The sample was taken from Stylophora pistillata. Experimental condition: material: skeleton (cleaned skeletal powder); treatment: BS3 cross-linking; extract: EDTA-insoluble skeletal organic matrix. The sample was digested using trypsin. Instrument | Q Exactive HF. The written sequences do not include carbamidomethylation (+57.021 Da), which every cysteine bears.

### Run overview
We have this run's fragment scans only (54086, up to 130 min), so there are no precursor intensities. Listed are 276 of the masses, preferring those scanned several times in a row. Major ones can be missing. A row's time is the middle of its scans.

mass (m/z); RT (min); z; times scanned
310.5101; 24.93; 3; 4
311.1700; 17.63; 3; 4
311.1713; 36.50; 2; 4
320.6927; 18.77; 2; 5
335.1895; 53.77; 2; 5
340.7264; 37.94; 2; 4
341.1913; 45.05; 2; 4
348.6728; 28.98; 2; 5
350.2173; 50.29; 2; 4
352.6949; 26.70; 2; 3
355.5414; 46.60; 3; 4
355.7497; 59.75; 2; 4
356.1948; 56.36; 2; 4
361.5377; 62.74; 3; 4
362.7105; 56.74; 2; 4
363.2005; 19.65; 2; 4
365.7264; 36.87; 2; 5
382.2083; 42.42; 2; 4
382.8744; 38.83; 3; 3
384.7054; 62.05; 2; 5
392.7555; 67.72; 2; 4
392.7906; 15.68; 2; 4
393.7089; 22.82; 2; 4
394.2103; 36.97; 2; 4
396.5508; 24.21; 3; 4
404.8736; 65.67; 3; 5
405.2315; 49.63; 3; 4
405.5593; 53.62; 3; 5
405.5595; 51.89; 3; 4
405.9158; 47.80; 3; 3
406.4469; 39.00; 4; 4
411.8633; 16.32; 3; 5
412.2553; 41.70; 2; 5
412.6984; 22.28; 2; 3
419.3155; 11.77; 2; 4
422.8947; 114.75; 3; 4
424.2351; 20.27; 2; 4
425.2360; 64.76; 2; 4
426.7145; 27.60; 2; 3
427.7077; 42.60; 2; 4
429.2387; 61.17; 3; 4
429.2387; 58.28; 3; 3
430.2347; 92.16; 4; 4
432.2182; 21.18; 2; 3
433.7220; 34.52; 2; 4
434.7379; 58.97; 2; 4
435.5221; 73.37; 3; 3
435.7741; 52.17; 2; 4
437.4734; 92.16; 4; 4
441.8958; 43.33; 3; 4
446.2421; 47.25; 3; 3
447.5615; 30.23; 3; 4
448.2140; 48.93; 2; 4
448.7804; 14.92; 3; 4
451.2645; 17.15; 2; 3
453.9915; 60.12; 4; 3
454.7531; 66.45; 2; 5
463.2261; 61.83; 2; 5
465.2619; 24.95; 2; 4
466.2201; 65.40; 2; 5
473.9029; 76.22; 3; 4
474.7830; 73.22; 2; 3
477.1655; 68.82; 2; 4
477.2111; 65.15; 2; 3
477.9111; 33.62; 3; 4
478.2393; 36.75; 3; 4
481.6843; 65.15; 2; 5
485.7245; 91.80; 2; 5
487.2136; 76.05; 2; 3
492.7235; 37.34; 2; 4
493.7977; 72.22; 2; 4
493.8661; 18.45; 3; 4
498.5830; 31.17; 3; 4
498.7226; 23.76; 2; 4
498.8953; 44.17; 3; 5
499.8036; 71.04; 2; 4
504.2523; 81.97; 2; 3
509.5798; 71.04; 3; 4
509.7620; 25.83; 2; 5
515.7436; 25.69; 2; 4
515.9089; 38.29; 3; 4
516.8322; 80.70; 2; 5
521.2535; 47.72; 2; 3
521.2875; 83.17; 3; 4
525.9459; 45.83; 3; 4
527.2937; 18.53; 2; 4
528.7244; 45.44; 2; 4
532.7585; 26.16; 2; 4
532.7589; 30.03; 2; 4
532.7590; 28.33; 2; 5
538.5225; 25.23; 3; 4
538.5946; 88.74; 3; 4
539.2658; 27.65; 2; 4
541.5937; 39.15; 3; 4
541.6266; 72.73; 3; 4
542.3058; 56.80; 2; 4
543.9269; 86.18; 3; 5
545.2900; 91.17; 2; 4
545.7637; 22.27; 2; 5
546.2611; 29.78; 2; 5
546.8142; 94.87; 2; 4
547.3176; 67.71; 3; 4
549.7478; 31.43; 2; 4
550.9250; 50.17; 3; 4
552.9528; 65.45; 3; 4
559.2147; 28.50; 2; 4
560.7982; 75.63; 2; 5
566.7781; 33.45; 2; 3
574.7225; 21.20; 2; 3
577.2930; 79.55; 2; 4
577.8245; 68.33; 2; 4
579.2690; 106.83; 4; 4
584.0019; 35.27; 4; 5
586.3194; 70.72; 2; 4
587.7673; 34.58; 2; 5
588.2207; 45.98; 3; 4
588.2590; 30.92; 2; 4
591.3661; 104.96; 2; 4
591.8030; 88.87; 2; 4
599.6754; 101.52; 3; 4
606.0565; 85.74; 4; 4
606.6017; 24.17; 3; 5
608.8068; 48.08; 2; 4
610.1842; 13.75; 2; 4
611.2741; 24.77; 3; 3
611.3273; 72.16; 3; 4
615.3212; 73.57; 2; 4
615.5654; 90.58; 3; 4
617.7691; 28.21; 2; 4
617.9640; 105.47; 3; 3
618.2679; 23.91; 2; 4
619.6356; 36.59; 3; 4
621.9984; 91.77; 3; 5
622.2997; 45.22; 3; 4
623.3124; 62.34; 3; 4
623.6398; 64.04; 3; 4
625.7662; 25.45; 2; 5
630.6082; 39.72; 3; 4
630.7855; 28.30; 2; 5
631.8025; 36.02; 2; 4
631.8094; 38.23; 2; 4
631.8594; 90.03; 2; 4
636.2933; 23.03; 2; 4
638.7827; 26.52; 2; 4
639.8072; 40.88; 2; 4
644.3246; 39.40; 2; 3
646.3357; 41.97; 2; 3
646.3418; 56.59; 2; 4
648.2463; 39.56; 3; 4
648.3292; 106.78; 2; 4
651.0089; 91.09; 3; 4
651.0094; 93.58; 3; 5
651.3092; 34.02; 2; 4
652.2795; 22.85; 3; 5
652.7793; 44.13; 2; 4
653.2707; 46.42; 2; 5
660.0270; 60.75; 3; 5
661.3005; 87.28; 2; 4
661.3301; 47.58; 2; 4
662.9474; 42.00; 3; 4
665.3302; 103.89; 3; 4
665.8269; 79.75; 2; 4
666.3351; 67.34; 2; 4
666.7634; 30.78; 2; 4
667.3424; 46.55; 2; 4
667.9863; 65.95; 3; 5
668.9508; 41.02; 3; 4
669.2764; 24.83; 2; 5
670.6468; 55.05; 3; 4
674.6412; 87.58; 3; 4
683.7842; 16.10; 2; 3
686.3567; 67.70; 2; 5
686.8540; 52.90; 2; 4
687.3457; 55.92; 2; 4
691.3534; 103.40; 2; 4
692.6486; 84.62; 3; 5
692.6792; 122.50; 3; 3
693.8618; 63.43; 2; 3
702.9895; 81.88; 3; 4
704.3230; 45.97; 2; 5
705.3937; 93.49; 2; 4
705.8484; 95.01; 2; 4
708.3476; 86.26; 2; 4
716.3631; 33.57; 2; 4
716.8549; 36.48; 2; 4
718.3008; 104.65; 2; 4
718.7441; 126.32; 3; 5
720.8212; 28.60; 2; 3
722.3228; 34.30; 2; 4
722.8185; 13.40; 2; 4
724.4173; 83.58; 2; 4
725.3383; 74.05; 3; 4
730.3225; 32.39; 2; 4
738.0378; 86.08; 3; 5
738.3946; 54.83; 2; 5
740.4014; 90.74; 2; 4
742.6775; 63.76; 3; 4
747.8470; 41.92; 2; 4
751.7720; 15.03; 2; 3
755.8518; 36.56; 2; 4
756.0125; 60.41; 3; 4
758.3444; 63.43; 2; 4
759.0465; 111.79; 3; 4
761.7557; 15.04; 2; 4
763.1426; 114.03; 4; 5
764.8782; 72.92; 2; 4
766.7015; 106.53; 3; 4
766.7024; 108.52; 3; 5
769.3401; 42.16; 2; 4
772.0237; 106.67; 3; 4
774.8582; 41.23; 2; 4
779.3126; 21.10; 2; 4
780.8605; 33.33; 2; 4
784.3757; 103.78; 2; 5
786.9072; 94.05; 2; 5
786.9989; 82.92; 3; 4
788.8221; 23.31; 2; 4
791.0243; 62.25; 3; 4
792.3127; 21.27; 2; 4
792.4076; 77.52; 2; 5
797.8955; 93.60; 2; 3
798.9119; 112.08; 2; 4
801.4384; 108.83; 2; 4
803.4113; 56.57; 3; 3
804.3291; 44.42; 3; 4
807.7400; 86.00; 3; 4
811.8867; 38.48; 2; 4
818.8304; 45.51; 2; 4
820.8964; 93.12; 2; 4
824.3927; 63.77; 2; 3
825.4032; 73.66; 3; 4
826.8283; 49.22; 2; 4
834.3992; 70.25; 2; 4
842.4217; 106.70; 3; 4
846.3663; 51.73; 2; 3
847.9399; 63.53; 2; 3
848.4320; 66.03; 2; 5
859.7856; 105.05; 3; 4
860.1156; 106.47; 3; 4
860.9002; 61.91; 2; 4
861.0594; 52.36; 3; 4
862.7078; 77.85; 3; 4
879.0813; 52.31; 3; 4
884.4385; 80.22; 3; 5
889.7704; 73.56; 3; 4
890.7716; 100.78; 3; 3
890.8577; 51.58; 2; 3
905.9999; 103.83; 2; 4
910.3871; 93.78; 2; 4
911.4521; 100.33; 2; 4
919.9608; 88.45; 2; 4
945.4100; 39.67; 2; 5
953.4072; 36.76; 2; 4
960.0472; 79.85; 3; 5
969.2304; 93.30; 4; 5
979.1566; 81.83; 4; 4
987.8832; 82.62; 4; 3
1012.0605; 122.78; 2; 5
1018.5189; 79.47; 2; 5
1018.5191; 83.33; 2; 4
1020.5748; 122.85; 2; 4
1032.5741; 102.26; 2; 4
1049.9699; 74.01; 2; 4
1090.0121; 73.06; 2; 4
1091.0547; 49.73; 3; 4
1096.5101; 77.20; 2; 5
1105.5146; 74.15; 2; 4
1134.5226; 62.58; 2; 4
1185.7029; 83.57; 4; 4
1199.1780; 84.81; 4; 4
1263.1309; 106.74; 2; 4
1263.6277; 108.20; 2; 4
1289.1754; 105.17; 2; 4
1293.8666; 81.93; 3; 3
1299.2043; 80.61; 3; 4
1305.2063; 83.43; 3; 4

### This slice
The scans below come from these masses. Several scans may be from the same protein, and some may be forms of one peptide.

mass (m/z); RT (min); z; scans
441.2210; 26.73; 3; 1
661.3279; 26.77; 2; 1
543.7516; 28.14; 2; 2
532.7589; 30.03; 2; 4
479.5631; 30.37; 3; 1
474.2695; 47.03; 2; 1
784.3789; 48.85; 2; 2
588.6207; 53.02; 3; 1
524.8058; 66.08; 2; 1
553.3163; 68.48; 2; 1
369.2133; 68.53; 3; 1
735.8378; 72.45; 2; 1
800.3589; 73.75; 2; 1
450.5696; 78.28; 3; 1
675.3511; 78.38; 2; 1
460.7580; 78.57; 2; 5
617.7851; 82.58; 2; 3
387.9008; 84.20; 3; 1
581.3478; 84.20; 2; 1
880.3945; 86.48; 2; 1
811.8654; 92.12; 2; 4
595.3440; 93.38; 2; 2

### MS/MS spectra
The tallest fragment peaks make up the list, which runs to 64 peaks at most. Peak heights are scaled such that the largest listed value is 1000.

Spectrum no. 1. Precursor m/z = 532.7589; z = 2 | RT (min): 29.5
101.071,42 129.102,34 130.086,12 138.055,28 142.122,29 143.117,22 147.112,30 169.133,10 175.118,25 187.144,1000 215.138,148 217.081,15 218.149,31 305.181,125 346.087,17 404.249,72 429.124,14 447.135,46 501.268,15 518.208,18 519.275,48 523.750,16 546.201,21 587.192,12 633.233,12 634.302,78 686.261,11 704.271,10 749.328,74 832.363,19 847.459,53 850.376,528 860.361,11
Call: TITDDDVSAK (99%)
Protein: Uncharacterized protein (AWC38_SpisGene4534, A0A2B4SQ90)
What each peak is:
y_1-H2O: 129.102
y_1-NH3: 130.086
y_1: 147.112
a_2: 187.144
b_2: 215.138
internal TD: 217.081
y_2: 218.149
y_3: 305.181
internal DDD: 346.087
y_4: 404.249
internal TDDD: 447.135
y_5-H2O: 501.268
y_5: 519.275
precursor-H2O(2+): 523.750
y_6: 634.302
y_7: 749.328
y_8-H2O: 832.363
y_8: 850.376

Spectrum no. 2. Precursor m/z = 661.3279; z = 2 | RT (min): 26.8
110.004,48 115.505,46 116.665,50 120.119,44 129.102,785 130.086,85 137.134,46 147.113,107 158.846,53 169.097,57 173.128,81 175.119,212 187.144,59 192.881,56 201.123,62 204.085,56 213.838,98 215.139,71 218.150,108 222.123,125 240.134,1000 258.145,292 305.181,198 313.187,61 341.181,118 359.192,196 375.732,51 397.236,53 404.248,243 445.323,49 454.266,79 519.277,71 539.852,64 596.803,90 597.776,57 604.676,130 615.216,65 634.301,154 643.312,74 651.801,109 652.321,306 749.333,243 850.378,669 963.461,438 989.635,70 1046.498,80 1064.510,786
Against scan 1, the neutral mass is about 257.14 Da heavier. Recurring here: scan 1's y_1, y_2, y_3, y_4, y_5, y_6, y_7 and y_8.
Call: EKTITDDDVSAK (99%)
Protein: Uncharacterized protein (AWC38_SpisGene4534, A0A2B4SQ90)
What each peak is:
y_1-H2O: 129.102
y_1-NH3: 130.086
y_1: 147.113
internal TI-CO: 187.144
y_2-NH3: 201.123
internal TI: 215.139
y_2: 218.150
b_2-H2O: 240.134
b_2: 258.145
y_3: 305.181
b_3-H2O: 341.181
b_3: 359.192
y_4: 404.248
b_4-H2O: 454.266
y_5: 519.277
y_11(2+): 596.803
y_6: 634.301
precursor-H2O(2+): 652.321
y_7: 749.333
y_8: 850.378
y_9: 963.461
y_10-H2O: 1046.498
y_10: 1064.510

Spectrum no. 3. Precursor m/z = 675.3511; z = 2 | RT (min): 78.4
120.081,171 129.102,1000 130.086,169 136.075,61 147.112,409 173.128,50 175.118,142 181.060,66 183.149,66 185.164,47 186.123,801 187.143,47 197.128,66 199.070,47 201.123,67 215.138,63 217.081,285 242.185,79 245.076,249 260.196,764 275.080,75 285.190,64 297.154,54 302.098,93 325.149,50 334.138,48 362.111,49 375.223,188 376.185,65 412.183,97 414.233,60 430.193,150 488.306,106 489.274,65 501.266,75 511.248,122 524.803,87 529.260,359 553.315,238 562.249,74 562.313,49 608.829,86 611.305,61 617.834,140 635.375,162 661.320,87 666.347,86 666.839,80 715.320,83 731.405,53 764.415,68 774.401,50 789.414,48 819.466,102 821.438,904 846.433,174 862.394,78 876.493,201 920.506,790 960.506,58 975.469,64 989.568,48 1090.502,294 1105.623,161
Call: DEGKVGEFLDLK (99%)
Protein: Uncharacterized protein (AWC38_SpisGene4534, A0A2B4SQ90)
What each peak is:
immonium F: 120.081
y_1-H2O: 129.102
y_1-NH3: 130.086
y_1: 147.112
internal GK: 186.123
a_2: 217.081
y_2-H2O: 242.185
b_2: 245.076
y_2: 260.196
internal GKV: 285.190
b_3: 302.098
internal GEF: 334.138
y_3: 375.223
internal FLD: 376.185
b_4-H2O: 412.183
internal EGKV: 414.233
b_4: 430.193
y_4: 488.306
a_5: 501.266
b_5-H2O: 511.248
y_9(2+): 524.803
b_5: 529.260
y_10(2+): 553.315
y_11-H2O(2+): 608.829
y_11(2+): 617.834
y_5: 635.375
precursor-H2O(2+): 666.347
precursor-NH3(2+): 666.839
b_7: 715.320
y_6: 764.415
y_7: 821.438
b_8: 862.394
y_8: 920.506
b_9: 975.469
b_10: 1090.502
y_10: 1105.623

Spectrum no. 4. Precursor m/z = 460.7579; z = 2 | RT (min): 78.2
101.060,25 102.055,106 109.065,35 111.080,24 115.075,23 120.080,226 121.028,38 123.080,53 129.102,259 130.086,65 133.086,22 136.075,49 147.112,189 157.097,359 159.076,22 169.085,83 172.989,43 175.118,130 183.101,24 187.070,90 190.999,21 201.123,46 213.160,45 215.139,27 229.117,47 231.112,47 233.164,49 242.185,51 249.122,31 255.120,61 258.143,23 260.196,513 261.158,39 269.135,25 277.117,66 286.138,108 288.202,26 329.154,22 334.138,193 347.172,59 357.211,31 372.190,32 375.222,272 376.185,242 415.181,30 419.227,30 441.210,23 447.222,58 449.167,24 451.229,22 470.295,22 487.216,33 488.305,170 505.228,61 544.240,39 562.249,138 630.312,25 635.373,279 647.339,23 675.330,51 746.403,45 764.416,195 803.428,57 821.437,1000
Compared with scan 3, the neutral mass is about 429.19 Da lighter. Recurring here: scan 3's y_1, y_2, y_3, y_4, y_5, y_6 and y_7. Moved by the same mass: that scan's b_7 to 286.138 (b_3 here).
Call: VGEFLDLK (99%)
Protein: Uncharacterized protein (AWC38_SpisGene4534, A0A2B4SQ90)
What each peak is:
immonium E: 102.055
immonium F: 120.080
a_2: 129.102
y_1-NH3: 130.086
y_1: 147.112
b_2: 157.097
internal GE-CO: 159.076
internal GE: 187.070
internal LD-CO: 201.123
internal LD: 229.117
internal FL-CO: 233.164
y_2-H2O: 242.185
internal EF-CO: 249.122
a_3: 258.143
y_2: 260.196
internal FL: 261.158
internal EF: 277.117
b_3: 286.138
internal GEF: 334.138
y_3-H2O: 357.211
y_3: 375.222
internal FLD: 376.185
internal GEFL: 447.222
y_4-H2O: 470.295
y_4: 488.305
internal EFLD: 505.228
y_5: 635.373
y_6-H2O: 746.403
y_6: 764.416
y_7-H2O: 803.428
y_7: 821.437

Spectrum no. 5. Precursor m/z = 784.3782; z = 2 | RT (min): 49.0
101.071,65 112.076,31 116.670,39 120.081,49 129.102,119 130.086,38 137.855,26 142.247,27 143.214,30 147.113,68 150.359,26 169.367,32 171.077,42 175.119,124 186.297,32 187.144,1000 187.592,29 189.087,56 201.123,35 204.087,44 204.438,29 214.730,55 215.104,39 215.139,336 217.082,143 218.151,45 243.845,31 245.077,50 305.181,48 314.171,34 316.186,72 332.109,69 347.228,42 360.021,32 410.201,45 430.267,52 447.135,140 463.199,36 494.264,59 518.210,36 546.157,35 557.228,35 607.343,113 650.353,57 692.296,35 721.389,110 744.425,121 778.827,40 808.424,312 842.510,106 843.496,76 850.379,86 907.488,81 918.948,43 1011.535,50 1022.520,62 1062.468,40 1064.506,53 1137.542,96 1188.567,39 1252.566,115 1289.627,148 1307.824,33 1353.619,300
Against scan 1, this peptide measures about 503.24 Da heavier. The peaks in common include that scan's b_2 and y_1. Moved by the same mass: that scan's y_2 to 721.389 (y_6 here), y_3 to 808.424 (y_7 here), y_4 to 907.488 (y_8 here), y_5 to 1022.520 (y_9 here), y_6 to 1137.542 (y_10 here).
Call: TITDDDVSAK(+27.99)M(+15.99)LSK (90%)
Protein: Uncharacterized protein (AWC38_SpisGene4534, A0A2B4SQ90)
What each peak is:
y_1-H2O: 129.102
y_1-NH3: 130.086
y_1: 147.113
a_2: 187.144
internal TD-CO: 189.087
internal LS: 201.123
internal DV: 215.104
b_2: 215.139
internal TD: 217.082
b_3: 316.186
internal TDD: 332.109
y_3: 347.228
y_4-CH4SO: 430.267
internal TDDD: 447.135
y_4: 494.264
y_5: 650.353
y_6: 721.389
y_7-CH4SO: 744.425
y_7: 808.424
y_8-CH4SO: 843.496
y_8: 907.488
y_9: 1022.520
y_10: 1137.542
y_11-CH4SO: 1188.567
y_11: 1252.566
y_12-CH4SO: 1289.627
y_12: 1353.619

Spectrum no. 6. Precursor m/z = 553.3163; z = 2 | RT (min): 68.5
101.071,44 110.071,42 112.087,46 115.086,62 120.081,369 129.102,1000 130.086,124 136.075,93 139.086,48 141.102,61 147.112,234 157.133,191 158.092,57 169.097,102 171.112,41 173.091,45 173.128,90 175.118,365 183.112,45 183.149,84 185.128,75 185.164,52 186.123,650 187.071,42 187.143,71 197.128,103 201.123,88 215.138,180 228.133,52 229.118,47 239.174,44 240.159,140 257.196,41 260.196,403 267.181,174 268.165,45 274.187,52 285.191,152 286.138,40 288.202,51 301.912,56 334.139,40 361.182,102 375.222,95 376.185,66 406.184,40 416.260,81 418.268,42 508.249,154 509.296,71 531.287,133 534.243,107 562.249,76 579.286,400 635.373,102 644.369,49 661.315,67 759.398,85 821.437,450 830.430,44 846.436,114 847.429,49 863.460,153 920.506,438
Against scan 4, this peptide measures about 185.12 Da heavier. The peaks in common include scan 4's y_1, y_2, y_3, y_5 and y_7.
Call: GKVGEFLDLK (99%)
Protein: Uncharacterized protein (AWC38_SpisGene4534, A0A2B4SQ90)
What each peak is:
immonium F: 120.081
y_1-H2O: 129.102
y_1-NH3: 130.086
y_1: 147.112
b_2-NH3: 169.097
b_2: 186.123
internal GE: 187.071
internal LD-CO: 201.123
internal LD: 229.118
a_3: 257.196
y_2: 260.196
b_3-H2O: 267.181
b_3-NH3: 268.165
b_3: 285.191
internal VGE: 286.138
internal GEF: 334.139
y_3: 375.222
internal FLD: 376.185
y_5: 635.373
y_7: 821.437
b_8: 846.436
y_8: 920.506

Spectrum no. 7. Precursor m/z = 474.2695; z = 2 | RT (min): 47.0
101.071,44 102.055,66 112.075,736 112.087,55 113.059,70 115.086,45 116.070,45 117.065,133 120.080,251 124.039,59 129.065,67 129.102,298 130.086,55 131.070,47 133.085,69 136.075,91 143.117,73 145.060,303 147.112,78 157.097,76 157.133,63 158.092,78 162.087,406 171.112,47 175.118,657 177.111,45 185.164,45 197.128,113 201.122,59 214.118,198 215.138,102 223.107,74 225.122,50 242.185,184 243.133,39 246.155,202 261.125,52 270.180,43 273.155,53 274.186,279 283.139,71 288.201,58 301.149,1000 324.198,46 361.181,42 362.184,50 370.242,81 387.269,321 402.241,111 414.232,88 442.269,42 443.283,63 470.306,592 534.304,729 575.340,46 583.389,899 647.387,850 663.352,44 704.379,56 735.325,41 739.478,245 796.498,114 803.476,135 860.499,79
Call: SGK(+27.99)IM(+15.99)IVR (90%)
Protein: Uncharacterized protein (AWC38_SpisGene4534, A0A2B4SQ90)
What each peak is:
immonium R-NH3: 112.087
a_2: 117.065
b_2: 145.060
y_1-NH3: 158.092
y_1: 175.118
internal GK(+27.99): 214.118
internal K(+27.99)I-CO: 242.185
internal IM(+15.99): 261.125
internal K(+27.99)I: 270.180
a_3: 273.155
y_2: 274.186
b_3-H2O: 283.139
b_3: 301.149
y_5(2+): 324.198
y_3-NH3: 370.242
y_3: 387.269
y_6(2+): 402.241
b_4: 414.232
precursor-CH4SO(2+): 442.269
y_4-CH4SO: 470.306
y_4: 534.304
y_5-CH4SO: 583.389
y_5: 647.387
y_6-CH4SO: 739.478
y_7-CH4SO: 796.498
y_6: 803.476
y_7: 860.499

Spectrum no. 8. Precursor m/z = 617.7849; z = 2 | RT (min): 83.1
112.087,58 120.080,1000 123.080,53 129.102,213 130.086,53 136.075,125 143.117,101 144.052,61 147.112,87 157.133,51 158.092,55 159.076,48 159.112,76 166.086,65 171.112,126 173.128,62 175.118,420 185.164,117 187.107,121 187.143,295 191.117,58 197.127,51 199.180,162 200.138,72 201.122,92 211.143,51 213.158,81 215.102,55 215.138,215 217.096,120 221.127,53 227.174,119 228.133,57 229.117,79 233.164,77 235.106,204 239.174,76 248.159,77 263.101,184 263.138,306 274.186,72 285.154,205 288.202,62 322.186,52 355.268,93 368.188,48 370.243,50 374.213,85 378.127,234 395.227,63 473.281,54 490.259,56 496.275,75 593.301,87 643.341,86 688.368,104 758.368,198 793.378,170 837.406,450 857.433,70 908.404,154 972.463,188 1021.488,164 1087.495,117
Call: FDDVDFTFTK (99%)
Protein: Uncharacterized protein (AWC38_SpisGene4534, A0A2B4SQ90)
What each peak is:
immonium F: 120.080
y_1-H2O: 129.102
y_1-NH3: 130.086
y_1: 147.112
a_2: 235.106
y_2: 248.159
b_2: 263.101
b_3: 378.127
y_3: 395.227
y_4: 496.275
y_5: 643.341
y_6: 758.368
y_7: 857.433
y_8: 972.463
y_9: 1087.495

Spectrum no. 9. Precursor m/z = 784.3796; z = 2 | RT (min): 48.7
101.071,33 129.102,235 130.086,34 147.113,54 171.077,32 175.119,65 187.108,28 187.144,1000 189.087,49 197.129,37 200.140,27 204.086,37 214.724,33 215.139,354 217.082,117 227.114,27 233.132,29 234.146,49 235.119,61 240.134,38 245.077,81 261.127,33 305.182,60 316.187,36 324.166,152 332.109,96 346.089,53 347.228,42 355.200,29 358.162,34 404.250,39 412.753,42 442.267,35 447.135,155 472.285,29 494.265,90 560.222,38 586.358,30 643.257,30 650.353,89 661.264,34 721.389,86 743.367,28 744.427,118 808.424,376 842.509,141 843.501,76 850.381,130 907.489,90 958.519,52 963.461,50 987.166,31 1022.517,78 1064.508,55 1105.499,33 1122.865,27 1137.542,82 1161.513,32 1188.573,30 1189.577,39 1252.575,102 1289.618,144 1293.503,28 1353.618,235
The same precursor as scan 5 and at about the same time. Recurring here: scan 5's y_5, y_6, y_7, y_8, y_9, y_10, y_11 and y_12.
Call: TITDDDVSAK(+27.99)M(+15.99)LSK (90%)
Protein: Uncharacterized protein (AWC38_SpisGene4534, A0A2B4SQ90)
What each peak is:
y_1-H2O: 129.102
y_1-NH3: 130.086
y_1: 147.113
internal VS: 187.108
a_2: 187.144
internal TD-CO: 189.087
b_2-H2O: 197.129
b_2: 215.139
internal TD: 217.082
internal M(+15.99)L-CO: 233.132
y_2: 234.146
internal M(+15.99)L: 261.127
b_3: 316.187
internal TDD: 332.109
internal DDD: 346.089
y_3: 347.228
internal TDDD: 447.135
y_4: 494.265
y_5-CH4SO: 586.358
b_6-H2O: 643.257
y_5: 650.353
b_6: 661.264
y_6: 721.389
y_7-CH4SO: 744.427
y_7: 808.424
y_8: 907.489
y_9-CH4SO: 958.519
y_9: 1022.517
y_10: 1137.542
y_11-CH4SO: 1188.573
y_11-CH4SO iso1: 1189.577
y_11: 1252.575
y_12-CH4SO: 1289.618
y_12: 1353.618

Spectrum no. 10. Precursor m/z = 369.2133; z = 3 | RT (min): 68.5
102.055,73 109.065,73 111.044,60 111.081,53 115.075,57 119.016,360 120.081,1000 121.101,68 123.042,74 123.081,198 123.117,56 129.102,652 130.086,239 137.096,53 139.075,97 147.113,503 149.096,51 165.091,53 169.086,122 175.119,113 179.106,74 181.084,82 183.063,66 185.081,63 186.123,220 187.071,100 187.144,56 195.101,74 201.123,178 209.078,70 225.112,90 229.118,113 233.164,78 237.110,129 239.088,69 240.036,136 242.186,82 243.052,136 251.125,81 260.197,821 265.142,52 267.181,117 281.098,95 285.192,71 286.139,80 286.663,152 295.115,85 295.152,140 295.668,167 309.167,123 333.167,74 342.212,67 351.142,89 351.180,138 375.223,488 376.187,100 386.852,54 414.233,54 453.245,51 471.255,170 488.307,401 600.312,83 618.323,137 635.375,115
The same neutral mass as scan 6, at another charge and at about the same time. Recurring here: that scan's b_2, b_3, y_1, y_2, y_3 and y_5.
Call: GKVGEFLDLK (99%)
Protein: Uncharacterized protein (AWC38_SpisGene4534, A0A2B4SQ90)
What each peak is:
immonium E: 102.055
immonium F: 120.081
y_1-H2O: 129.102
y_1-NH3: 130.086
y_1: 147.113
b_2: 186.123
internal GE: 187.071
internal LD-CO: 201.123
internal LD: 229.118
y_2-H2O: 242.186
y_2: 260.197
b_3-H2O: 267.181
b_3: 285.192
internal VGE: 286.139
b_4: 342.212
y_3: 375.223
internal FLD: 376.187
internal KVGE: 414.233
b_5-H2O: 453.245
b_5: 471.255
y_4: 488.307
b_6-H2O: 600.312
b_6: 618.323
y_5: 635.375

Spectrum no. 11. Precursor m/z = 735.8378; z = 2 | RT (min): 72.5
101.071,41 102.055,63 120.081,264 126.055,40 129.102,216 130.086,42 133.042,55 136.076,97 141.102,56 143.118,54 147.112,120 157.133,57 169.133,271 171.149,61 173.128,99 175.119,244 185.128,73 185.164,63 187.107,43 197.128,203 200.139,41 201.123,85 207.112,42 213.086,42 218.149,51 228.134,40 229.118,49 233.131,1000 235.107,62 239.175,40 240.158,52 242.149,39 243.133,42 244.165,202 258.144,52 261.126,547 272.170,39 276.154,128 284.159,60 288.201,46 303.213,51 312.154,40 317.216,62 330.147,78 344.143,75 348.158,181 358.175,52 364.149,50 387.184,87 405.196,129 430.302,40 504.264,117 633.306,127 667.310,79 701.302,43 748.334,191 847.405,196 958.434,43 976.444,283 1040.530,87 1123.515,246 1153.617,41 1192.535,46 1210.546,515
Call: M(+15.99)LSFEVDEVEEK (99%)
Protein: Uncharacterized protein (AWC38_SpisGene4534, A0A2B4SQ90)
What each peak is:
immonium E: 102.055
immonium F: 120.081
y_1-H2O: 129.102
y_1-NH3: 130.086
y_1: 147.112
internal LS-CO: 173.128
b_2-CH4SO: 197.128
internal LS: 201.123
internal SF-CO: 207.112
internal EV: 229.118
a_2: 233.131
internal SF: 235.107
y_2-H2O: 258.144
b_2: 261.126
y_2: 276.154
b_3-CH4SO: 284.159
b_3-H2O: 330.147
internal EVD: 344.143
b_3: 348.158
internal SFE: 364.149
y_3-H2O: 387.184
y_3: 405.196
y_4: 504.264
y_5: 633.306
y_6: 748.334
y_7: 847.405
y_8-H2O: 958.434
y_8: 976.444
y_9: 1123.515
y_10-H2O: 1192.535
y_10: 1210.546

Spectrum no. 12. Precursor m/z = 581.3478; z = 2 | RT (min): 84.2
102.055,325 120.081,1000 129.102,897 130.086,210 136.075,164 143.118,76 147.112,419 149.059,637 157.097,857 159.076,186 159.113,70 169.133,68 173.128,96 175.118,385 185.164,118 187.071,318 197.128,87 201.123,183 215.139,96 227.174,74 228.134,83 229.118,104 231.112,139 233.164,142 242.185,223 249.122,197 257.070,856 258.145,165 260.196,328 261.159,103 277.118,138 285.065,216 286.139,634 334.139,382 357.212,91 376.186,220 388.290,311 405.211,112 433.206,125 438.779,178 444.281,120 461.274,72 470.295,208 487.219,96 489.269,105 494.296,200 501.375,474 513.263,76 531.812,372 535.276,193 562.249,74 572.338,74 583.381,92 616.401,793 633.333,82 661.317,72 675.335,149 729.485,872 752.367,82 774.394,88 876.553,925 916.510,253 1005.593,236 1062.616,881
Relative to scan 4, this peptide measures about 241.18 Da heavier. Shared peaks include that scan's b_2, b_3, y_1 and y_2. Shifted by that mass: scan 4's y_3 to 616.401 (y_5 here), y_4 to 729.485 (y_6 here), y_5 to 876.553 (y_7 here), y_6 to 1005.593 (y_8 here), y_7 to 1062.616 (y_9 here).
Call: VGEFLDLKLK (99%)
Protein: Uncharacterized protein (AWC38_SpisGene4534, A0A2B4SQ90)
What each peak is:
immonium E: 102.055
immonium F: 120.081
a_2: 129.102
y_1-NH3: 130.086
y_1: 147.112
b_2: 157.097
internal GE-CO: 159.076
internal GE: 187.071
internal LD-CO: 201.123
internal LD: 229.118
internal FL-CO: 233.164
y_2-H2O: 242.185
internal EF-CO: 249.122
a_3: 258.145
y_2: 260.196
internal FL: 261.159
internal EF: 277.118
b_3: 286.139
internal GEF: 334.139
internal DLK: 357.212
internal FLD: 376.186
y_3: 388.290
a_4: 405.211
b_4: 433.206
y_7(2+): 438.779
internal LDLK: 470.295
internal FLDL: 489.269
y_8-H2O(2+): 494.296
y_4: 501.375
y_9(2+): 531.812
precursor-H2O(2+): 572.338
y_5: 616.401
b_6: 661.317
y_6: 729.485
b_7: 774.394
y_7: 876.553
y_8: 1005.593
y_9: 1062.616

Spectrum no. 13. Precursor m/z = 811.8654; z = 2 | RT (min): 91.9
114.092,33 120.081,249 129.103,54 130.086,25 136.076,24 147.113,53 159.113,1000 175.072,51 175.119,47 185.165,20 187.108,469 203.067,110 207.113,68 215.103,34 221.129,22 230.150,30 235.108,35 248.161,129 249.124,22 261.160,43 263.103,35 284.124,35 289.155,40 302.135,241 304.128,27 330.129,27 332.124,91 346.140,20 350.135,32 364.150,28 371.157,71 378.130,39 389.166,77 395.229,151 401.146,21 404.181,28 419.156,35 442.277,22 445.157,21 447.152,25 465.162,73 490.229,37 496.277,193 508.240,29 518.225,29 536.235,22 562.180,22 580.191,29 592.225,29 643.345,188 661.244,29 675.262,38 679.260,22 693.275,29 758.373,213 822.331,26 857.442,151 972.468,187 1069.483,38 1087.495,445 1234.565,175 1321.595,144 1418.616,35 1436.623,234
Against scan 8, the neutral mass is about 388.16 Da heavier. The peaks in common include that scan's y_2, y_3, y_4, y_5, y_6, y_7, y_8 and y_9.
Call: SVDSFDDVDFTFTK (99%)
Protein: Uncharacterized protein (AWC38_SpisGene4534, A0A2B4SQ90)
What each peak is:
immonium F: 120.081
y_1-H2O: 129.103
y_1-NH3: 130.086
y_1: 147.113
a_2: 159.113
internal DS-CO: 175.072
b_2: 187.108
internal DS: 203.067
internal SF-CO: 207.113
internal VD: 215.103
internal FT-CO: 221.129
y_2-H2O: 230.150
internal SF: 235.108
y_2: 248.161
internal FT: 249.124
internal FD: 263.103
b_3-H2O: 284.124
b_3: 302.135
internal DDV: 330.129
internal DSF-H2O: 332.124
internal DFT-H2O: 346.140
internal DSF: 350.135
internal DFT: 364.150
b_4-H2O: 371.157
internal FDD: 378.130
b_4: 389.166
y_3: 395.229
internal DDVD: 445.157
internal DSFD: 465.162
y_4: 496.277
a_5: 508.240
b_5-H2O: 518.225
b_5: 536.235
y_5: 643.345
y_6: 758.373
y_7: 857.442
y_8: 972.468
y_9-H2O: 1069.483
y_9: 1087.495
y_10: 1234.565
y_11: 1321.595
y_12-H2O: 1418.616
y_12: 1436.623

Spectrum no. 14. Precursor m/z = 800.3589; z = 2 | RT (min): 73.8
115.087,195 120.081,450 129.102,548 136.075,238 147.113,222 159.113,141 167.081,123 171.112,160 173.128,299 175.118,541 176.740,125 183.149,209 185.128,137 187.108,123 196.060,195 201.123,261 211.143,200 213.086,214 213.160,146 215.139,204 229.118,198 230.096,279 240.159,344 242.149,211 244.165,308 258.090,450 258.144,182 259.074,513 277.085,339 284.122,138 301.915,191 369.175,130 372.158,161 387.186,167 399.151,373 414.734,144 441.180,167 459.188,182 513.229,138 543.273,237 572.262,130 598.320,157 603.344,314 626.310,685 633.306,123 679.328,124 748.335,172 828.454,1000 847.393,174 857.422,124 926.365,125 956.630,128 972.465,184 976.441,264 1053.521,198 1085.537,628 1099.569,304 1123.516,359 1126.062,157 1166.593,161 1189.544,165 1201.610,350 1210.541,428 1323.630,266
Compared with scan 11, the neutral mass is about 129.04 Da heavier. Shared peaks include scan 11's y_1, y_5, y_6, y_7, y_8, y_9 and y_10.
Call: EM(+15.99)LSFEVDEVEEK (99%)
Protein: Uncharacterized protein (AWC38_SpisGene4534, A0A2B4SQ90)
What each peak is:
immonium F: 120.081
y_1-H2O: 129.102
y_1: 147.113
b_2-CH4SO: 213.086
y_2-H2O: 258.144
b_2-H2O: 259.074
b_2: 277.085
b_3-H2O: 372.158
y_3-H2O: 387.186
b_4-H2O: 459.188
y_5: 633.306
y_6: 748.335
y_7: 847.393
y_8: 976.441
y_9: 1123.516
y_10: 1210.541
y_11: 1323.630

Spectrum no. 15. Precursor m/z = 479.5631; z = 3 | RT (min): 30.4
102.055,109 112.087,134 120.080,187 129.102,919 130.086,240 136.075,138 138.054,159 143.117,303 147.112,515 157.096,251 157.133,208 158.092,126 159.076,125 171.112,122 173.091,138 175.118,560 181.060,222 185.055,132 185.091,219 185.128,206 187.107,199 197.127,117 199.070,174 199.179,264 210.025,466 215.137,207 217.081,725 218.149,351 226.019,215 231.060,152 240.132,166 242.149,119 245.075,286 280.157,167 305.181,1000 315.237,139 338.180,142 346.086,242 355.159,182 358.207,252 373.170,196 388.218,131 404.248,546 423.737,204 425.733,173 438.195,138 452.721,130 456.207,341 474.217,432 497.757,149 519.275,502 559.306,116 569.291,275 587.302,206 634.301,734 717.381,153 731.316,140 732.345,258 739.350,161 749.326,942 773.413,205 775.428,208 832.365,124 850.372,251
Against scan 2, this peptide measures about 115.03 Da heavier. Recurring here: that scan's y_1, y_2, y_3, y_4, y_5, y_6, y_7 and y_8. Shifted by that mass: that scan's b_2 to 373.170 (b_3 here), b_3 to 474.217 (b_4 here).
Call: DEKTITDDDVSAK (99%)
Protein: Uncharacterized protein (AWC38_SpisGene4534, A0A2B4SQ90)
What each peak is:
immonium E: 102.055
y_1-H2O: 129.102
y_1-NH3: 130.086
y_1: 147.112
internal SA: 159.076
internal VS: 187.107
internal TI-H2O: 197.127
internal TI: 215.137
a_2: 217.081
y_2: 218.149
internal DD: 231.060
b_2: 245.075
y_3: 305.181
internal DDD: 346.086
b_3-H2O: 355.159
b_3: 373.170
y_4: 404.248
b_4-H2O: 456.207
b_4: 474.217
y_5: 519.275
a_5: 559.306
b_5-H2O: 569.291
b_5: 587.302
y_6: 634.301
y_7-H2O: 731.316
y_7: 749.326
y_8-H2O: 832.365
y_8: 850.372

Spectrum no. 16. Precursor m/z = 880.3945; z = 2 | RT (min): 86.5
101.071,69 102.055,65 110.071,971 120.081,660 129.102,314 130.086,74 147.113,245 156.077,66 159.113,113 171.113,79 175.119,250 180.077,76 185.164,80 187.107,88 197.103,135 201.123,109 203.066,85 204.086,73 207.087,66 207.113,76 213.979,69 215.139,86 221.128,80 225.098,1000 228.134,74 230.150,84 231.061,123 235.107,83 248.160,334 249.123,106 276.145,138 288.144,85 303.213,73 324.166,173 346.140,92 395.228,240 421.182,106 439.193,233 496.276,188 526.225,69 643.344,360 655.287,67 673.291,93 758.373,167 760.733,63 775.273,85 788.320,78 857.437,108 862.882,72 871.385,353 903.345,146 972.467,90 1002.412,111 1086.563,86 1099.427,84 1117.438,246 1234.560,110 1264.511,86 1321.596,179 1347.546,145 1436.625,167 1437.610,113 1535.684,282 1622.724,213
Against scan 13, this peptide measures about 137.06 Da heavier. Shared peaks include that scan's y_4, y_5, y_6, y_7, y_8, y_10, y_11 and y_12. Shifted by that mass: scan 13's b_2 to 324.166 (b_3 here), b_3 to 439.193 (b_4 here), b_4 to 526.225 (b_5 here), b_5 to 673.291 (b_6 here).
Call: HSVDSFDDVDFTFTK (99%)
Protein: Uncharacterized protein (AWC38_SpisGene4534, A0A2B4SQ90)
What each peak is:
immonium H: 110.071
immonium F: 120.081
y_1-H2O: 129.102
y_1-NH3: 130.086
y_1: 147.113
internal SV-CO: 159.113
internal SV: 187.107
a_2: 197.103
internal DS: 203.066
b_2-H2O: 207.087
internal SF-CO: 207.113
internal FT-CO: 221.128
b_2: 225.098
y_2-H2O: 230.150
internal DD: 231.061
internal SF: 235.107
y_2: 248.160
internal FT: 249.123
b_3: 324.166
y_3: 395.228
b_4-H2O: 421.182
b_4: 439.193
y_4: 496.276
b_5: 526.225
y_5: 643.344
b_6-H2O: 655.287
b_6: 673.291
y_6: 758.373
b_7: 788.320
y_7: 857.437
precursor-H2O(2+): 871.385
b_8: 903.345
y_8: 972.467
b_9: 1002.412
b_10-H2O: 1099.427
b_10: 1117.438
y_10: 1234.560
b_11: 1264.511
y_11: 1321.596
b_12-H2O: 1347.546
y_12: 1436.625
y_13: 1535.684
y_14: 1622.724

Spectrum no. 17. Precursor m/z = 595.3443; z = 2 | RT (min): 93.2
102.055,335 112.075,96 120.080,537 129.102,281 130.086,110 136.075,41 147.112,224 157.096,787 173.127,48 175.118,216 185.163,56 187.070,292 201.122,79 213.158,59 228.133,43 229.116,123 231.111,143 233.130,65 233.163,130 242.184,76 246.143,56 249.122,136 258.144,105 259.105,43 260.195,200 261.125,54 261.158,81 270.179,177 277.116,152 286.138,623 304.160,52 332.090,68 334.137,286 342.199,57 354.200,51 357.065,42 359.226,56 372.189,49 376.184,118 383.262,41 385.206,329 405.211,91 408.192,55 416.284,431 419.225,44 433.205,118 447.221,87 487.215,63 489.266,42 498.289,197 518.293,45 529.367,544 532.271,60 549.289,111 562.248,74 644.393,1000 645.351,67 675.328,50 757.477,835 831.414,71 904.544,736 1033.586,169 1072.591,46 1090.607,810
Compared with scan 12, this peptide measures about 27.99 Da heavier. Recurring here: that scan's b_2, b_3, b_4, y_1 and y_2. Shifted by that mass: that scan's y_3 to 416.284, y_4 to 529.367, y_5 to 644.393, y_6 to 757.477, y_7 to 904.544.
Call: VGEFLDLK(+27.99)LK (90%)
Protein: Uncharacterized protein (AWC38_SpisGene4534, A0A2B4SQ90)
What each peak is:
immonium E: 102.055
immonium F: 120.080
a_2: 129.102
y_1-NH3: 130.086
y_1: 147.112
b_2: 157.096
internal GE: 187.070
internal LD-CO: 201.122
internal LD: 229.116
internal FL-CO: 233.163
y_2-H2O: 242.184
internal EF-CO: 249.122
a_3: 258.144
internal EF-H2O: 259.105
y_2: 260.195
internal FL: 261.158
internal LK(+27.99): 270.179
internal EF: 277.116
b_3: 286.138
internal GEF: 334.137
internal LDL: 342.199
internal FLD: 376.184
internal LK(+27.99)L: 383.262
internal DLK(+27.99): 385.206
a_4: 405.211
y_3: 416.284
b_4: 433.205
internal GEFL: 447.221
internal FLDL: 489.266
internal LDLK(+27.99): 498.289
y_4: 529.367
y_5: 644.393
y_6: 757.477
y_7: 904.544
y_8: 1033.586
y_9-H2O: 1072.591
y_9: 1090.607

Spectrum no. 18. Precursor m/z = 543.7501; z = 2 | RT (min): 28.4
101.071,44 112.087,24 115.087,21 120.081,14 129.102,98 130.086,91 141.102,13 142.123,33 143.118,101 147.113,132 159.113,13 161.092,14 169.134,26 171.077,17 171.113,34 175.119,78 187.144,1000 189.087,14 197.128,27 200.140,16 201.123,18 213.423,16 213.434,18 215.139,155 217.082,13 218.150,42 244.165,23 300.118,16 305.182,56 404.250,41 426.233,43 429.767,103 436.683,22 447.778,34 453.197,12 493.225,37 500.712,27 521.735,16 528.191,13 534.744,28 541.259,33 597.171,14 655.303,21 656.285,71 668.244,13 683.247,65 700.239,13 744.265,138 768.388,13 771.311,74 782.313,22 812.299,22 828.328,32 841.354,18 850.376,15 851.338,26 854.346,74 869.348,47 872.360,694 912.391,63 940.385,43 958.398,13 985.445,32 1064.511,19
Compared with scan 1, the neutral mass is about 21.98 Da heavier. Recurring here: scan 1's b_2, y_1, y_2, y_3 and y_4. Shifted by that mass: scan 1's y_6 to 656.285, y_7 to 771.311, y_8 to 872.360.
Call: TITDDDVSAK + a sodium ion in place of a proton (+21.982 Da) (site open) (90%)
Protein: Uncharacterized protein (AWC38_SpisGene4534, A0A2B4SQ90)
What each peak is:
y_1-H2O: 129.102
y_1-NH3: 130.086
y_1: 147.113
a_2: 187.144
internal TD-CO: 189.087
b_2-H2O: 197.128
y_2-H2O: 200.140
y_2-NH3: 201.123
b_2: 215.139
internal TD: 217.082
y_2: 218.150
y_3: 305.182
y_4: 404.250
y_8(2+): 436.683
y_9(2+): 493.225
precursor-H2O(2+): 534.744
y_6: 656.285
b_6: 683.247
y_7: 771.311
b_7: 782.313
a_8: 841.354
b_8-H2O: 851.338
y_8-H2O: 854.346
b_8: 869.348
y_8: 872.360
a_9: 912.391
b_9: 940.385
y_9: 985.445

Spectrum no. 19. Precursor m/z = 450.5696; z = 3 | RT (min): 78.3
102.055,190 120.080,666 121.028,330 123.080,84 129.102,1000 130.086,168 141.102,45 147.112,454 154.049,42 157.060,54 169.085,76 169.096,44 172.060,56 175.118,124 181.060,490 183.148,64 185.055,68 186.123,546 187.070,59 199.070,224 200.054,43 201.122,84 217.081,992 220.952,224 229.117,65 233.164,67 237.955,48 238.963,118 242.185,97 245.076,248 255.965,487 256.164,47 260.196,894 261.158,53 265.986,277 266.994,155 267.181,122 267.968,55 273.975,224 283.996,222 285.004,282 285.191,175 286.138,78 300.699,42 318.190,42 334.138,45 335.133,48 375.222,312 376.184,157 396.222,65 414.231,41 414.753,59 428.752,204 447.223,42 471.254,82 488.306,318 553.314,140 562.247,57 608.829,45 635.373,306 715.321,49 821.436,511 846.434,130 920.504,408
Same neutral mass as scan 3, in a different charge state and at about the same time. Recurring here: that scan's y_1, y_2, y_3, y_4, y_5, y_7, y_8 and y_10(2+).
Call: DEGKVGEFLDLK (99%)
Protein: Uncharacterized protein (AWC38_SpisGene4534, A0A2B4SQ90)
What each peak is:
immonium E: 102.055
immonium F: 120.080
y_1-H2O: 129.102
y_1-NH3: 130.086
y_1: 147.112
internal GK: 186.123
internal EG: 187.070
internal LD-CO: 201.122
a_2: 217.081
internal LD: 229.117
internal FL-CO: 233.164
y_2-H2O: 242.185
b_2: 245.076
y_2: 260.196
internal FL: 261.158
internal GKV: 285.191
internal VGE: 286.138
y_5(2+): 318.190
internal GEF: 334.138
y_3: 375.222
internal FLD: 376.184
internal EGKV: 414.231
internal GEFL: 447.223
y_4: 488.306
y_10(2+): 553.314
y_11-H2O(2+): 608.829
y_5: 635.373
b_7: 715.321
y_7: 821.436
y_8: 920.504

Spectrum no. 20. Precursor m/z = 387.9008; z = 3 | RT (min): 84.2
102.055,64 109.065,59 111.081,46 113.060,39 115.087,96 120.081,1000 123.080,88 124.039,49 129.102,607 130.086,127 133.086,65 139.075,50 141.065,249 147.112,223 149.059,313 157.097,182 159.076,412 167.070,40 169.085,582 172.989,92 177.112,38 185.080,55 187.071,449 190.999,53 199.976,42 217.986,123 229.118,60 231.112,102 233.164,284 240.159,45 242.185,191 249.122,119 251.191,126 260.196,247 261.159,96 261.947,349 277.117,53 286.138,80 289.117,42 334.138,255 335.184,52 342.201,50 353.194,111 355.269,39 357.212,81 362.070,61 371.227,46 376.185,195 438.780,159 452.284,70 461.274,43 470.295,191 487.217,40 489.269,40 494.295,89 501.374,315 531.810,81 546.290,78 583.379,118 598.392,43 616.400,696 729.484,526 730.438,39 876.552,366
The same neutral mass as scan 12, at another charge and at about the same time. The peaks in common include scan 12's y_1, y_2, y_4, y_5, y_6, y_7, y_7(2+) and y_9(2+).
Call: VGEFLDLKLK (99%)
Protein: Uncharacterized protein (AWC38_SpisGene4534, A0A2B4SQ90)
What each peak is:
immonium E: 102.055
immonium F: 120.081
a_2: 129.102
y_1-NH3: 130.086
y_1: 147.112
b_2: 157.097
internal GE-CO: 159.076
internal GE: 187.071
internal LD: 229.118
internal FL-CO: 233.164
y_2-H2O: 242.185
internal EF-CO: 249.122
y_4(2+): 251.191
y_2: 260.196
internal FL: 261.159
internal EF: 277.117
b_3: 286.138
internal GEF: 334.138
internal LDL: 342.201
internal LKL: 355.269
internal DLK: 357.212
internal FLD: 376.185
y_7(2+): 438.780
internal LDLK: 470.295
internal FLDL: 489.269
y_8-H2O(2+): 494.295
y_4: 501.374
y_9(2+): 531.810
b_5: 546.290
y_5-H2O: 598.392
y_5: 616.400
y_6: 729.484
y_7: 876.552

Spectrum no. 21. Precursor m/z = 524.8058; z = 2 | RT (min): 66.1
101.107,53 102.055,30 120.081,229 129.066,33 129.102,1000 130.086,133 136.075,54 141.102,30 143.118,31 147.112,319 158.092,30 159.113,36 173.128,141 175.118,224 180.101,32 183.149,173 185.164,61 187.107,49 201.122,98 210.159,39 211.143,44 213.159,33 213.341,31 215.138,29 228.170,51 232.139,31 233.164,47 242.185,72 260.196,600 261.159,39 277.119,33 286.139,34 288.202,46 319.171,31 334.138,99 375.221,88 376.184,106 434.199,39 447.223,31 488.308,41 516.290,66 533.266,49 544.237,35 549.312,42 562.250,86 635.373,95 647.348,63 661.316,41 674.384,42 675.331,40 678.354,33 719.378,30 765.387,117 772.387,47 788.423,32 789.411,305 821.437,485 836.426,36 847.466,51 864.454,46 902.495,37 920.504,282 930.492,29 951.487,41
Compared with scan 6, this peptide measures about 57.02 Da lighter. Shared peaks include scan 6's y_1, y_2, y_3, y_5, y_7 and y_8. Moved by the same mass: scan 6's b_3 to 228.170 (b_2 here), b_8 to 789.411 (b_7 here).
Call: KVGEFLDLK (99%)
Protein: Uncharacterized protein (AWC38_SpisGene4534, A0A2B4SQ90)
What each peak is:
a_1: 101.107
immonium E: 102.055
immonium F: 120.081
y_1-H2O: 129.102
y_1-NH3: 130.086
y_1: 147.112
b_2-H2O: 210.159
b_2-NH3: 211.143
b_2: 228.170
internal FL-CO: 233.164
y_2-H2O: 242.185
y_2: 260.196
internal FL: 261.159
internal EF: 277.119
internal VGE: 286.139
internal GEF: 334.138
y_3: 375.221
internal FLD: 376.184
internal GEFL: 447.223
y_4: 488.308
precursor-NH3(2+): 516.290
y_5: 635.373
b_6: 674.384
b_7-NH3: 772.387
b_7: 789.411
y_7: 821.437
b_8: 902.495
y_8: 920.504

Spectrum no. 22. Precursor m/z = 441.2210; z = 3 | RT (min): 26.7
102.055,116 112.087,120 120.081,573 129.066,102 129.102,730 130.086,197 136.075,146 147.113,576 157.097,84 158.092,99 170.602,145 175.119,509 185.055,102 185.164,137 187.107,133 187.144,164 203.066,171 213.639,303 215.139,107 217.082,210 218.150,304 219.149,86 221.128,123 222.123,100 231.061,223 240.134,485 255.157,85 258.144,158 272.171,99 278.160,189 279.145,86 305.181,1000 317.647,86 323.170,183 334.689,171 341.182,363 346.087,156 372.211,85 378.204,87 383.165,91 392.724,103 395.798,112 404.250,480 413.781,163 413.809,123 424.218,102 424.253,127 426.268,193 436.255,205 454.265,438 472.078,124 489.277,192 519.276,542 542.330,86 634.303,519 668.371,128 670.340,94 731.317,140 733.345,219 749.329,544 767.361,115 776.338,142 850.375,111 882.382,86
The same neutral mass as scan 2, in a different charge state and at about the same time. Recurring here: that scan's y_1, y_2, y_3, y_4, y_5, y_6, y_7 and y_8.
Call: EKTITDDDVSAK (99%)
Protein: Uncharacterized protein (AWC38_SpisGene4534, A0A2B4SQ90)
What each peak is:
a_1: 102.055
y_1-H2O: 129.102
y_1-NH3: 130.086
y_1: 147.113
internal VS: 187.107
internal TI-CO: 187.144
internal DD-CO: 203.066
internal TI: 215.139
internal TD: 217.082
y_2: 218.150
internal DD: 231.061
b_2-H2O: 240.134
b_2: 258.144
b_5-H2O(2+): 278.160
y_3: 305.181
b_3-H2O: 341.182
internal DDD: 346.087
y_4: 404.250
b_4-H2O: 454.265
y_5: 519.276
y_6: 634.303
b_6-H2O: 670.340
y_7-H2O: 731.317
y_7: 749.329
y_8: 850.375

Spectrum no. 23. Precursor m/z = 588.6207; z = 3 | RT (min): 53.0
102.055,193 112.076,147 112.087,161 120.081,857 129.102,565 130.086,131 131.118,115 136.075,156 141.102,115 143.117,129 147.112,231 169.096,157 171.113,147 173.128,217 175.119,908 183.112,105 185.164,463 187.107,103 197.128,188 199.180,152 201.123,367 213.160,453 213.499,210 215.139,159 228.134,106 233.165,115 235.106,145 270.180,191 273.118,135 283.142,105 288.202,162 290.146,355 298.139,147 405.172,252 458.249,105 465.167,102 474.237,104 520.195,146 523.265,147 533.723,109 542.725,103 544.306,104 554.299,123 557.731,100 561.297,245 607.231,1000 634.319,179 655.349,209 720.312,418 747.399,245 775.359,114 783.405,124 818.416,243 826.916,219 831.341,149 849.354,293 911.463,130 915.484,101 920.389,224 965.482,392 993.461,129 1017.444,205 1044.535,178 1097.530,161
Call: IK(+27.99)SKDFPAEISDDDR (70%); or (+27.99)-IKSKDFPAEISDDDR (15%); or IKSK(+27.99)DFPAEISDDDR (5%)
Same sequence; the site is what is uncertain.
Protein: Uncharacterized protein (AWC38_SpisGene4534, A0A2B4SQ90)
What each peak is (best match):
immonium E: 102.055
immonium R-NH3: 112.087
immonium F: 120.081
internal PA-CO: 141.102
internal PA: 169.096
internal IS-CO: 173.128
y_1: 175.119
internal IS-H2O: 183.112
internal IS: 201.123
b_2: 270.180
y_2-NH3: 273.118
y_2: 290.146
internal PAE: 298.139
y_3: 405.172
b_8(2+): 458.249
y_4: 520.195
y_5: 607.231
y_6: 720.312
b_6: 747.399
y_7-H2O: 831.341
y_7: 849.354
b_8: 915.484
y_8: 920.389
y_9: 1017.444
b_9: 1044.535

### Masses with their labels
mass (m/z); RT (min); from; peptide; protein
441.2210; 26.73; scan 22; EKTITDDDVSAK; Uncharacterized protein (A0A2B4SQ90)
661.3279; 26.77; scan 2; EKTITDDDVSAK; Uncharacterized protein (A0A2B4SQ90)
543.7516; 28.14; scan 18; TITDDDVSAK + a sodium ion in place of a proton (+21.982 Da) (site open); Uncharacterized protein (A0A2B4SQ90)
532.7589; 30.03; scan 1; TITDDDVSAK; Uncharacterized protein (A0A2B4SQ90)
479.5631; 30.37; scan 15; DEKTITDDDVSAK; Uncharacterized protein (A0A2B4SQ90)
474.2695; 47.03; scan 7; SGK(+27.99)IM(+15.99)IVR; Uncharacterized protein (A0A2B4SQ90)
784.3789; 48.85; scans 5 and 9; TITDDDVSAK(+27.99)M(+15.99)LSK; Uncharacterized protein (A0A2B4SQ90)
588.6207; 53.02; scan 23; IK(+27.99)SKDFPAEISDDDR (site uncertain); Uncharacterized protein (A0A2B4SQ90)
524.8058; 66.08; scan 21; KVGEFLDLK; Uncharacterized protein (A0A2B4SQ90)
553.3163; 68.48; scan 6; GKVGEFLDLK; Uncharacterized protein (A0A2B4SQ90)
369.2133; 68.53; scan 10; GKVGEFLDLK; Uncharacterized protein (A0A2B4SQ90)
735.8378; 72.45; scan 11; M(+15.99)LSFEVDEVEEK; Uncharacterized protein (A0A2B4SQ90)
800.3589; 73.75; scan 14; EM(+15.99)LSFEVDEVEEK; Uncharacterized protein (A0A2B4SQ90)
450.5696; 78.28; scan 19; DEGKVGEFLDLK; Uncharacterized protein (A0A2B4SQ90)
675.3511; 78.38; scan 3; DEGKVGEFLDLK; Uncharacterized protein (A0A2B4SQ90)
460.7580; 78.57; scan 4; VGEFLDLK; Uncharacterized protein (A0A2B4SQ90)
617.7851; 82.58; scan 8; FDDVDFTFTK; Uncharacterized protein (A0A2B4SQ90)
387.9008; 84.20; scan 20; VGEFLDLKLK; Uncharacterized protein (A0A2B4SQ90)
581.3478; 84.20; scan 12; VGEFLDLKLK; Uncharacterized protein (A0A2B4SQ90)
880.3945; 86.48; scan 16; HSVDSFDDVDFTFTK; Uncharacterized protein (A0A2B4SQ90)
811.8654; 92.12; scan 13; SVDSFDDVDFTFTK; Uncharacterized protein (A0A2B4SQ90)
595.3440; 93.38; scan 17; VGEFLDLK(+27.99)LK; Uncharacterized protein (A0A2B4SQ90)

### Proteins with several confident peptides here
- Scans 1, 2, 3, 4, 5, 6, 7, 8, 9, 10, 11, 12, 13, 14, 15, 16, 17, 18, 19, 20, 21, 22 and 23: 16 peptides of Uncharacterized protein (AWC38_SpisGene4534, A0A2B4SQ90). These scans cover residues 34-58, 97-109, 122-136 and 210-238 of its 363 residues.